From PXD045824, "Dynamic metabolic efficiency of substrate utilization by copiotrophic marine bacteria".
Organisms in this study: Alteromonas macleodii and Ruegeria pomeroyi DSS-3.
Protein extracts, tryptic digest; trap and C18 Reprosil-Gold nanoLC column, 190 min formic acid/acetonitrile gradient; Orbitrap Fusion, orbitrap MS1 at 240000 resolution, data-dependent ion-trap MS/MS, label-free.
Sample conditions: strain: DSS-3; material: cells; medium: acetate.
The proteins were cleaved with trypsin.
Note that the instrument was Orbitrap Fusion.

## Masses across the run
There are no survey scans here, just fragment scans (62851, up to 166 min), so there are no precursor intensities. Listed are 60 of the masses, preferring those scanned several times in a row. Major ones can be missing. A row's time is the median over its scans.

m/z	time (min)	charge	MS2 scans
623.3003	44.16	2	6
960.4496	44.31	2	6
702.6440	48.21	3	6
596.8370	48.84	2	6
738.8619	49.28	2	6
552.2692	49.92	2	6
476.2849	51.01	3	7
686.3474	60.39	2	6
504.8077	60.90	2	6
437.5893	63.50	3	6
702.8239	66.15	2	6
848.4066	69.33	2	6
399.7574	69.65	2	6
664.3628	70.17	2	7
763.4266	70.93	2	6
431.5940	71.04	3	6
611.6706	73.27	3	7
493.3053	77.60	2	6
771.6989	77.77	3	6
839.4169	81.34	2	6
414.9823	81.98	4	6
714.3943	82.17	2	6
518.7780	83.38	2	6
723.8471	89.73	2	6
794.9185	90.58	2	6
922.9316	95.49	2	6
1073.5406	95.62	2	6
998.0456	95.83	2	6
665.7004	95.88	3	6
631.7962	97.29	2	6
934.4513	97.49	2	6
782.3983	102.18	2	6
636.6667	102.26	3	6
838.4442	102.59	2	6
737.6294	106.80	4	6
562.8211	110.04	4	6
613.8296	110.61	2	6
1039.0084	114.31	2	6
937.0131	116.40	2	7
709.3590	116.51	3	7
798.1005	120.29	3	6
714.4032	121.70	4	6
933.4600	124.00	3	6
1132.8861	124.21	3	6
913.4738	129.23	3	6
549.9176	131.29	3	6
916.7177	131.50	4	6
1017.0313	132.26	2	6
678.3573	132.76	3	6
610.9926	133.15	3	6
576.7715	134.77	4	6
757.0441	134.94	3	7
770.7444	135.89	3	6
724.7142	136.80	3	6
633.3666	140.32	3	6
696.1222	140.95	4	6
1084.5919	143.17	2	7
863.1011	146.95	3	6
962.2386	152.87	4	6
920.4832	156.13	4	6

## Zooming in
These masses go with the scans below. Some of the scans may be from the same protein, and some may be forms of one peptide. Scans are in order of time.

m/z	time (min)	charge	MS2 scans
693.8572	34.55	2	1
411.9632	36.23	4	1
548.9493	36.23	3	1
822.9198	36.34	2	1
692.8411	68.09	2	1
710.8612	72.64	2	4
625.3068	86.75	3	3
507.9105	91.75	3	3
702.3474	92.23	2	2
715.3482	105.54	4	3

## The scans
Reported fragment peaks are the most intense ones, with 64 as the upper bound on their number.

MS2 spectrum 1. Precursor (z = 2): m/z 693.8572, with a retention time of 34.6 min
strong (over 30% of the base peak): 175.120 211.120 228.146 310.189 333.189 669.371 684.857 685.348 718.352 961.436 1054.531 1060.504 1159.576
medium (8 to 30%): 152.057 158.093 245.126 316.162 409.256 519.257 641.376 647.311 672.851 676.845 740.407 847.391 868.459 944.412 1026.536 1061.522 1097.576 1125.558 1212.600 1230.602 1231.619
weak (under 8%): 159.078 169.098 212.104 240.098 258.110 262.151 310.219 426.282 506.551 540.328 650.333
Peak assignments: 175.120 (y1 +R), 262.151 (y2 +S), 333.189 (y3 +A), 519.257 (y5 +GE), 647.311 (y6 +Q), 718.352 (y7 +A), 847.391 (y8 +E), 961.436 (y9 +N), 1060.504 (y10 +V), 1159.576 (y11 +V), 228.146 (b2 +AR), 426.282 (b4 +VV), 540.328 (b5 +N), 669.371 (b6 +E), 740.407 (b7 +A), 868.459 (b8 +Q), 1054.531 (b10 +GE), 1125.558 (b11 +A), 1212.600 (b12 +S), 158.093 (y1-NH3), 245.126 (y2-NH3), 316.162 (y3-NH3), 944.412 (y9-NH3), 211.120 (b2-NH3), 310.189 (b3-NH3), 409.256 (b4-NH3), 641.376 (a6), 1026.536 (a10), 1097.576 (a11), 684.857 (parent-H2O^2), 685.348 (parent-NH3^2), 159.078 (internal AS), 240.098 (internal GEA-H2O), 258.110 (internal GEA)
Call: ARVVNEAQGEASR
Posterior probability: 99%
Runners-up: n/a
Source protein: Protein HflK (SPO1329, Q5LTT3)

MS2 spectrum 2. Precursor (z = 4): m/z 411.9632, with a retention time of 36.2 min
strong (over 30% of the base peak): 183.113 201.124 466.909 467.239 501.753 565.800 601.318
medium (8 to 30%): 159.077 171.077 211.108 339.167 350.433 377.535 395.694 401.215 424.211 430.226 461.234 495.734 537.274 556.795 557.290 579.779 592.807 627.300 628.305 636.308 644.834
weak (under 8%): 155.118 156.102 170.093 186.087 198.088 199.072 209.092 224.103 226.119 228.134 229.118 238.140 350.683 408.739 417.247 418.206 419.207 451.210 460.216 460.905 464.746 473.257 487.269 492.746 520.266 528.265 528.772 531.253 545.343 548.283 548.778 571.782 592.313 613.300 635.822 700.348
Peak assignments: 545.343 (y4), 408.739 (y6^2 +RD), 473.257 (y7^2 +E), 565.800 (y9^2 +GQ), 377.535 (y9^3), 601.318 (y10^2 +A), 401.215 (y10^3), 644.834 (y11^2 +S), 430.226 (y11^3), 229.118 (b2 +EV), 464.746 (y7-NH3^2), 528.772 (y8-NH3^2), 556.795 (y9-H2O^2), 557.290 (y9-NH3^2), 592.313 (y10-H2O^2), 592.807 (y10-NH3^2), 700.348 (y12-NH3^2), 211.108 (b2-H2O), 339.167 (b3-H2O), 201.124 (a2), 159.077 (internal SA), 186.087 (internal GQ), 228.134 (internal VQ)
Call: EVQSAGQERDRLEK
Posterior probability: 99%
Runners-up: n/a
Source protein: Protein HflK (SPO1329, Q5LTT3)

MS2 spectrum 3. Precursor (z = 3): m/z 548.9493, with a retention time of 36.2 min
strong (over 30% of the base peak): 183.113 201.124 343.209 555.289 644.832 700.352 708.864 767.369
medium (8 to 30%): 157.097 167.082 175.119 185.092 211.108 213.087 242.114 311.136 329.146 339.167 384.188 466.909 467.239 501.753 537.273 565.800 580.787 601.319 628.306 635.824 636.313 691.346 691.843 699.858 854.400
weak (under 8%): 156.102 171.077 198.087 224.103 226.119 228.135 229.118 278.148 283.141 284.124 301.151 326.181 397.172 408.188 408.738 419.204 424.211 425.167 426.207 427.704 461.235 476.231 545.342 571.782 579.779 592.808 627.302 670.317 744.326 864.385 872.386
Same neutral mass as scan 2, at another charge and at about the same time. Recurring here: that scan's b2, y4, y6^2, y9^2, y10^2 and y11^2.
Peak assignments: 545.342 (y4), 408.738 (y6^2 +RD), 565.800 (y9^2 +GQE), 601.319 (y10^2 +A), 644.832 (y11^2 +S), 708.864 (y12^2 +Q), 229.118 (b2 +EV), 592.808 (y10-NH3^2), 635.824 (y11-H2O^2), 699.858 (y12-H2O^2), 700.352 (y12-NH3^2), 211.108 (b2-H2O), 339.167 (b3-H2O), 201.124 (a2)
Call: EVQSAGQERDRLEK
Posterior probability: 90%
Runners-up: n/a
Source protein: Protein HflK (SPO1329, Q5LTT3)
Looks chimeric with: SGPSPDPDPAR/2 at m/z 548.26, with 175.119 (y1), 242.114 (b3), 329.146 (b4), 343.209 (y3), 555.289 (y5), 670.317 (y6), 767.369 (y7), 854.400 (y8)

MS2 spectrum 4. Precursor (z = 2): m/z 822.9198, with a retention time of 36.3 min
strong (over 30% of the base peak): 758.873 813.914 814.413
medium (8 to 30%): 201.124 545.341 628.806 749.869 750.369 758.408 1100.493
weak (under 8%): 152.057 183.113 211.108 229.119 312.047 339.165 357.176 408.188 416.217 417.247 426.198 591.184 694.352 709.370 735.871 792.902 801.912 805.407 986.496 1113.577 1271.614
Peak assignments: 545.341 (y4), 758.408 (y13^2), 229.119 (b2 +EV), 357.176 (b3 +Q), 1100.493 (b10), 628.806 (b11^2 +R), 749.869 (b13^2 +LE), 1113.577 (y9-NH3), 1271.614 (y11-NH3), 211.108 (b2-H2O), 339.165 (b3-H2O), 426.198 (b4-H2O), 201.124 (a2), 813.914 (parent-H2O^2), 814.413 (parent-NH3^2), 750.369 (b13^2 iso1)
Call: EVQSAGQERDRLEK
Posterior probability: 90%
Runners-up: n/a
Source protein: Protein HflK (SPO1329, Q5LTT3)

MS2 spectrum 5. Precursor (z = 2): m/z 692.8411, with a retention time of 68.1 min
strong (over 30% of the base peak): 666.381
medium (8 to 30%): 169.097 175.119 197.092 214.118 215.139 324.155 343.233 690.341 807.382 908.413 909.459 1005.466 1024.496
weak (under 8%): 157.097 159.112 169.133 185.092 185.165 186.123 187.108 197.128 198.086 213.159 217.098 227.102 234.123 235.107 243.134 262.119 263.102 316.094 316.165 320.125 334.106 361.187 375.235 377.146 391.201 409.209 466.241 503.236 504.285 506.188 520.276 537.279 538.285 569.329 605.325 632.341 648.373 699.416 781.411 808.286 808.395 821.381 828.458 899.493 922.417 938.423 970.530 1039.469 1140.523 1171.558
Peak assignments: 343.233 (y3 +PVK), 569.329 (y5 +PE), 666.381 (y6 +P), 781.411 (y7 +D), 909.459 (y9 +GA), 1024.496 (y10 +D), 1171.558 (y11 +F), 214.118 (b2 +VN), 361.187 (b3 +F), 648.373 (y6-H2O), 197.092 (b2-NH3), 186.123 (a2), 169.133 (internal PV-CO), 197.128 (internal PV), 227.102 (internal PE), 234.123 (internal NF-CO), 235.107 (internal FD-CO), 262.119 (internal NF), 263.102 (internal FD), 320.125 (internal FDG), 324.155 (internal PPE), 377.146 (internal NFD), 520.276 (internal PPEPV)
Call: VNFDGADPPEPVK
Posterior probability: 99%
Runners-up: n/a
Source protein: Protein HflK (SPO1329, Q5LTT3)
Looks chimeric with: GSALHAMNGTEPSMGEESIR/3 at m/z 691.98, with 175.119 (y1), 375.235 (y3), 466.241 (b5), 537.279 (b6), 690.341 (y6), 821.381 (y7), 908.413 (y8), 1005.466 (y9)

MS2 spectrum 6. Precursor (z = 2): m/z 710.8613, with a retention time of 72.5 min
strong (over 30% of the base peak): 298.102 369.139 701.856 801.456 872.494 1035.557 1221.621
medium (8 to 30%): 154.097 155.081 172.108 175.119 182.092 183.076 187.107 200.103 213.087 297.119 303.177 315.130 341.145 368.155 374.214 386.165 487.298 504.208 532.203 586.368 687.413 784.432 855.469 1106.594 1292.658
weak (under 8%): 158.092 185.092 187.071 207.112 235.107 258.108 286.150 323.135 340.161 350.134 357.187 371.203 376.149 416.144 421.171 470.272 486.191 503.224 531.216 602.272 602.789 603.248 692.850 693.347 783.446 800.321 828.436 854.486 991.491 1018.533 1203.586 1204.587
Peak assignments: 175.119 (y1 +R), 303.177 (y3 +GA), 374.214 (y4 +A), 487.298 (y5 +L), 586.368 (y6 +V), 687.413 (y7 +T), 801.456 (y8 +N), 872.494 (y9 +A), 1035.557 (y10 +Y), 1106.594 (y11 +A), 1221.621 (y12 +D), 1292.658 (y13 +A), 200.103 (b2 +QA), 315.130 (b3 +D), 386.165 (b4 +A), 158.092 (y1-NH3), 286.150 (y3-NH3), 357.187 (y4-NH3), 470.272 (y5-NH3), 783.446 (y8-H2O), 784.432 (y8-NH3), 854.486 (y9-H2O), 855.469 (y9-NH3), 1018.533 (y10-NH3), 1204.587 (y12-NH3), 182.092 (b2-H2O), 183.076 (b2-NH3), 297.119 (b3-H2O), 298.102 (b3-NH3), 368.155 (b4-H2O), 369.139 (b4-NH3), 531.216 (b5-H2O), 532.203 (b5-NH3), 172.108 (a2), 701.856 (parent-H2O^2), 187.071 (internal AD), 207.112 (internal AY-CO), 235.107 (internal AY), 258.108 (internal ADA), 350.134 (internal DAY), 421.171 (internal ADAY)
Call: QADAYANTVLAGAR
Posterior probability: 99%
Runners-up: n/a
Source protein: Protein HflK (SPO1329, Q5LTT3)

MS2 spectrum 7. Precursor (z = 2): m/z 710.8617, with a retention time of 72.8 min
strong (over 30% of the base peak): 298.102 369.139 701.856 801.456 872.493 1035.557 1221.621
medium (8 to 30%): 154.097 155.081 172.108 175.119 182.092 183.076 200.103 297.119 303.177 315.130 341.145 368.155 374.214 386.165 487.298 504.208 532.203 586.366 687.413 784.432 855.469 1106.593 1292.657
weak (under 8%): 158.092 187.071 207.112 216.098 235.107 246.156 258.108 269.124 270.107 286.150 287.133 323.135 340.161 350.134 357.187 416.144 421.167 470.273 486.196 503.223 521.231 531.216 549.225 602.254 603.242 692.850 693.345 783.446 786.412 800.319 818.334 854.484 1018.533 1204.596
Same precursor as scan 6 and at about the same time. The peaks in common include that scan's y6, y7, y8, y9, y10, y11, y12 and y13.
Peak assignments: 175.119 (y1 +R), 246.156 (y2 +A), 303.177 (y3 +G), 374.214 (y4 +A), 487.298 (y5 +L), 586.366 (y6 +V), 687.413 (y7 +T), 801.456 (y8 +N), 872.493 (y9 +A), 1035.557 (y10 +Y), 1106.593 (y11 +A), 1221.621 (y12 +D), 1292.657 (y13 +A), 200.103 (b2 +QA), 315.130 (b3 +D), 386.165 (b4 +A), 549.225 (b5 +Y), 158.092 (y1-NH3), 286.150 (y3-NH3), 357.187 (y4-NH3), 470.273 (y5-NH3), 783.446 (y8-H2O), 784.432 (y8-NH3), 854.484 (y9-H2O), 855.469 (y9-NH3), 1018.533 (y10-NH3), 1204.596 (y12-NH3), 182.092 (b2-H2O), 183.076 (b2-NH3), 297.119 (b3-H2O), 298.102 (b3-NH3), 368.155 (b4-H2O), 369.139 (b4-NH3), 531.216 (b5-H2O), 532.203 (b5-NH3), 602.254 (b6-H2O), 603.242 (b6-NH3), 818.334 (b8-NH3), 172.108 (a2), 287.133 (a3), 521.231 (a5), 701.856 (parent-H2O^2), 187.071 (internal AD), 207.112 (internal AY-CO), 216.098 (internal NT), 235.107 (internal AY), 258.108 (internal ADA), 350.134 (internal DAY)
Call: QADAYANTVLAGAR
Posterior probability: 99%
Runners-up: n/a
Source protein: Protein HflK (SPO1329, Q5LTT3)

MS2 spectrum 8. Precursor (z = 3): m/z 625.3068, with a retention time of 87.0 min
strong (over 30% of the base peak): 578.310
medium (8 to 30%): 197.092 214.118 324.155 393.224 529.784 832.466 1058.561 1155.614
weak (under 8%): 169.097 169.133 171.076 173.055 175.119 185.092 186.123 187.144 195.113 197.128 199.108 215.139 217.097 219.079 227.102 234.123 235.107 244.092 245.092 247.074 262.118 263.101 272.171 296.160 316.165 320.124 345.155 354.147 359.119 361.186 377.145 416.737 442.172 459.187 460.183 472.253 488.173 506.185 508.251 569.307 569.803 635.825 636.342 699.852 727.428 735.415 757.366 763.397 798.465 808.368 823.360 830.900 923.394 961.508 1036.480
Compared with scan 5, the neutral mass is about 489.23 Da heavier. The peaks in common include scan 5's b2 and b3. Moved by the same mass: that scan's y3 to 832.466 (y7 here), y5 to 1058.561 (y9 here), y6 to 1155.614 (y10 here).
Peak assignments: 175.119 (y1 +R), 393.224 (y3 +AF), 508.251 (y4 +D), 636.342 (y5 +K), 735.415 (y6 +V), 832.466 (y7 +P), 416.737 (y7^2), 961.508 (y8 +E), 1058.561 (y9 +P), 529.784 (y9^2), 1155.614 (y10 +P), 578.310 (y10^2), 635.825 (y11^2 +D), 699.852 (y13^2 +GA), 757.366 (y14^2 +D), 830.900 (y15^2 +F), 214.118 (b2 +VN), 361.186 (b3 +F), 472.253 (y8-H2O^2), 569.307 (y10-H2O^2), 569.803 (y10-NH3^2), 197.092 (b2-NH3), 459.187 (b4-NH3), 186.123 (a2), 169.133 (internal PV-CO), 173.055 (internal DG), 195.113 (internal PP), 197.128 (internal PV), 199.108 (internal PE-CO), 227.102 (internal PE), 234.123 (internal NF-CO), 235.107 (internal FD-CO), 244.092 (internal DGA), 262.118 (internal NF), 263.101 (internal FD), 320.124 (internal FDG), 324.155 (internal PPE), 359.119 (internal DGAD), 377.145 (internal NFD)
Call: VNFDGADPPEPVKDAFR
Posterior probability: 99%
Runners-up: n/a
Source protein: Protein HflK (SPO1329, Q5LTT3)

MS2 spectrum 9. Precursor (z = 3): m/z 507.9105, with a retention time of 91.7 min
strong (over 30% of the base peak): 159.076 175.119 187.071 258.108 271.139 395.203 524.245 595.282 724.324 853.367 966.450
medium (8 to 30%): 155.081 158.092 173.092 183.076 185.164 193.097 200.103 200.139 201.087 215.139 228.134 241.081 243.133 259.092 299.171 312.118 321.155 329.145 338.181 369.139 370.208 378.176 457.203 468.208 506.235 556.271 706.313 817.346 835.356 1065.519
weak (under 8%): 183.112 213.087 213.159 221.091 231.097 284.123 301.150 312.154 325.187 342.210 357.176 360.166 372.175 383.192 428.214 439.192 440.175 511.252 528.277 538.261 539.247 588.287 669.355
Peak assignments: 175.119 (y1 +R), 338.181 (y2 +Y), 395.203 (y3 +G), 524.245 (y4 +E), 595.282 (y5 +A), 724.324 (y6 +E), 853.367 (y7 +E), 966.450 (y8 +L), 1065.519 (y9 +V), 187.071 (b2 +GE), 258.108 (b3 +A), 329.145 (b4 +A), 457.203 (b5 +Q), 556.271 (b6 +V), 669.355 (b7 +L), 158.092 (y1-NH3), 321.155 (y2-NH3), 378.176 (y3-NH3), 506.235 (y4-H2O), 706.313 (y6-H2O), 835.356 (y7-H2O), 588.287 (y10-H2O^2), 439.192 (b5-H2O), 440.175 (b5-NH3), 538.261 (b6-H2O), 539.247 (b6-NH3), 159.076 (a2), 301.150 (a4), 528.277 (a6), 173.092 (internal EA-CO), 183.076 (internal EA-H2O), 185.164 (internal VL-CO), 193.097 (internal GY-CO), 200.103 (internal AQ), 200.139 (internal QV-CO), 201.087 (internal EA), 213.159 (internal VL), 215.139 (internal LE-CO), 221.091 (internal GY), 228.134 (internal QV), 231.097 (internal EE-CO), 241.081 (internal EE-H2O), 243.133 (internal LE), 259.092 (internal EE), 271.139 (internal AAQ), 299.171 (internal AQV), 370.208 (internal AAQV), 372.175 (internal LEE)
Call: GEAAQVLEEAEGYR
Posterior probability: 99%
Runners-up: n/a
Source protein: Protein HflK (SPO1329, Q5LTT3)

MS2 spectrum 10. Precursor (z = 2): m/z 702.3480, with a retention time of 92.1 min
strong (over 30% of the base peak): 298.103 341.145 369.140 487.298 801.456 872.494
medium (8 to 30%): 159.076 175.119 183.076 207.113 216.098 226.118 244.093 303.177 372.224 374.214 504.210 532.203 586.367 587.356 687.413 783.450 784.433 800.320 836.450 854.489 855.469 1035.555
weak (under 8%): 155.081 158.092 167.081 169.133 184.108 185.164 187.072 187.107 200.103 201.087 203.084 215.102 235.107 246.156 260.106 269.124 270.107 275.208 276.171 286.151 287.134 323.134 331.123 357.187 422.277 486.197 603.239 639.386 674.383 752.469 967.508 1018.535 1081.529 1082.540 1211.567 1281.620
Compared with scan 6, this peptide measures about 17.03 Da lighter. Shared peaks include scan 6's y3, y4, y5, y6, y7, y8, y9 and y10. Shifted by that mass: scan 6's b2 to 183.076, b3 to 298.103, b4 to 369.140.
Peak assignments: 175.119 (y1 +R), 246.156 (y2 +A), 303.177 (y3 +G), 374.214 (y4 +A), 487.298 (y5 +L), 586.367 (y6 +V), 687.413 (y7 +T), 801.456 (y8 +N), 872.494 (y9 +A), 1035.555 (y10 +Y), 183.076 (b2 +(pyro)-QA), 298.103 (b3 +D), 369.140 (b4 +A), 532.203 (b5 +Y), 603.239 (b6 +A), 158.092 (y1-NH3), 286.151 (y3-NH3), 357.187 (y4-NH3), 783.450 (y8-H2O), 784.433 (y8-NH3), 854.489 (y9-H2O), 855.469 (y9-NH3), 1018.535 (y10-NH3), 800.320 (b8-H2O), 1211.567 (b13-H2O), 155.081 (a2), 270.107 (a3), 341.145 (a4), 504.210 (a5), 159.076 (internal AD-CO), 187.072 (internal AD), 200.103 (internal AGA), 207.113 (internal AY-CO), 216.098 (internal NT), 235.107 (internal AY), 269.124 (internal ANT-H2O), 287.134 (internal ANT)
Call: (pyro)-QADAYANTVLAGAR
Posterior probability: 99%
Runners-up: n/a
Source protein: Protein HflK (SPO1329, Q5LTT3)

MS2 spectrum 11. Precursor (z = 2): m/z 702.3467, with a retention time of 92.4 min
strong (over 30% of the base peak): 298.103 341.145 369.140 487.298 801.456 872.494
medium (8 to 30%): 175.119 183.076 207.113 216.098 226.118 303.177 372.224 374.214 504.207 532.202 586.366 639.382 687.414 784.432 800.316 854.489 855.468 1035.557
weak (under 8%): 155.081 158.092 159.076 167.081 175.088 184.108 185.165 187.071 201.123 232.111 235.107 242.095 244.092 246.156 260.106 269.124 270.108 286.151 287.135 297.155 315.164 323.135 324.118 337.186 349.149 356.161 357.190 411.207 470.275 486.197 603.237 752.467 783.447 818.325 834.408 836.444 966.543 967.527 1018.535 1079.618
The same precursor as scan 10 and at about the same time. The peaks in common include scan 10's y3, y4, y5, y6, y7, y8, y9 and y10.
Peak assignments: 175.119 (y1 +R), 246.156 (y2 +A), 303.177 (y3 +G), 374.214 (y4 +A), 487.298 (y5 +L), 586.366 (y6 +V), 687.414 (y7 +T), 801.456 (y8 +N), 872.494 (y9 +A), 1035.557 (y10 +Y), 183.076 (b2 +(pyro)-QA), 298.103 (b3 +D), 369.140 (b4 +A), 532.202 (b5 +Y), 603.237 (b6 +A), 818.325 (b8 +NT), 158.092 (y1-NH3), 286.151 (y3-NH3), 357.190 (y4-NH3), 470.275 (y5-NH3), 783.447 (y8-H2O), 784.432 (y8-NH3), 854.489 (y9-H2O), 855.468 (y9-NH3), 1018.535 (y10-NH3), 800.316 (b8-H2O), 155.081 (a2), 270.108 (a3), 341.145 (a4), 504.207 (a5), 159.076 (internal AD-CO), 187.071 (internal AD), 201.123 (internal TV), 207.113 (internal AY-CO), 216.098 (internal NT), 235.107 (internal AY), 269.124 (internal ANT-H2O), 287.135 (internal ANT), 297.155 (internal NTV-H2O), 315.164 (internal NTV), 349.149 (internal YAN)
Call: (pyro)-QADAYANTVLAGAR
Posterior probability: 99%
Runners-up: n/a
Source protein: Protein HflK (SPO1329, Q5LTT3)

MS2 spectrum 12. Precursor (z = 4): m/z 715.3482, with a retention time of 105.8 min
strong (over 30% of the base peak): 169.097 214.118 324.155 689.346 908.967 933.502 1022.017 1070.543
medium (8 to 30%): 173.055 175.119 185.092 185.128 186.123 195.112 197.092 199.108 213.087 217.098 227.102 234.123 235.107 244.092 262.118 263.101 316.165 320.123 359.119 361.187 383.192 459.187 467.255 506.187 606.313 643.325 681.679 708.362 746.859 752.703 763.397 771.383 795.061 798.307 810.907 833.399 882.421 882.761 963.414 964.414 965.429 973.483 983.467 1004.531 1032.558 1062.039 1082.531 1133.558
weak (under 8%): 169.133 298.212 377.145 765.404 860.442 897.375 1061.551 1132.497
Compared with scan 8, this peptide measures about 984.47 Da heavier. Shared peaks include that scan's b2, b3 and y1. Shifted by that mass, divided by the ion's charge: that scan's y7^2 to 908.967 (y16^2 here), y9^2 to 1022.017 (y18^2 here), y10^2 to 1070.543 (y19^2 here).
Peak assignments: 175.119 (y1 +R), 324.155 (y6^2), 689.346 (y12^2), 746.859 (y13^2 +D), 810.907 (y14^2 +K), 860.442 (y15^2 +V), 908.967 (y16^2 +P), 606.313 (y16^3), 973.483 (y17^2 +E), 1022.017 (y18^2 +P), 681.679 (y18^3), 1070.543 (y19^2 +P), 795.061 (y22^3 +GAD), 833.399 (y23^3 +D), 882.421 (y24^3 +F), 214.118 (b2 +VN), 361.187 (b3 +F), 197.092 (b2-NH3), 459.187 (b4-NH3), 186.123 (a2), 173.055 (internal DG), 185.092 (internal DP-CO), 195.112 (internal PP), 199.108 (internal PE-CO), 213.087 (internal DP), 227.102 (internal PE), 234.123 (internal NF-CO), 235.107 (internal FD-CO), 244.092 (internal DGA), 262.118 (internal NF), 263.101 (internal FD), 320.123 (internal FDG), 359.119 (internal DGAD), 377.145 (internal NFD), 882.761 (y24^3 iso1)
Call: VNFDGADPPEPVKDAFREVQSAGQER
Posterior probability: 99%
Runners-up: n/a
Source protein: Protein HflK (SPO1329, Q5LTT3)

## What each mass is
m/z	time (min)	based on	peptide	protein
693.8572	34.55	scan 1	ARVVNEAQGEASR	Protein HflK (Q5LTT3)
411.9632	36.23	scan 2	EVQSAGQERDRLEK	Protein HflK (Q5LTT3)
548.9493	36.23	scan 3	EVQSAGQERDRLEK	Protein HflK (Q5LTT3)
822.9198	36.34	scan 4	EVQSAGQERDRLEK	Protein HflK (Q5LTT3)
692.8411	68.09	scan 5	VNFDGADPPEPVK	Protein HflK (Q5LTT3)
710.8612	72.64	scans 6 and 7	QADAYANTVLAGAR	Protein HflK (Q5LTT3)
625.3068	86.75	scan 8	VNFDGADPPEPVKDAFR	Protein HflK (Q5LTT3)
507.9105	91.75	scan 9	GEAAQVLEEAEGYR	Protein HflK (Q5LTT3)
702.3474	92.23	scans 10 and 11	(pyro)-QADAYANTVLAGAR	Protein HflK (Q5LTT3)
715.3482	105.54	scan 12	VNFDGADPPEPVKDAFREVQSAGQER	Protein HflK (Q5LTT3)

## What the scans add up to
- Scans 1, 2, 3, 4, 5, 6, 7, 8, 9, 10, 11 and 12: 7 peptides of Protein HflK (SPO1329, Q5LTT3). These scans cover residues 248-319 of its 383 residues.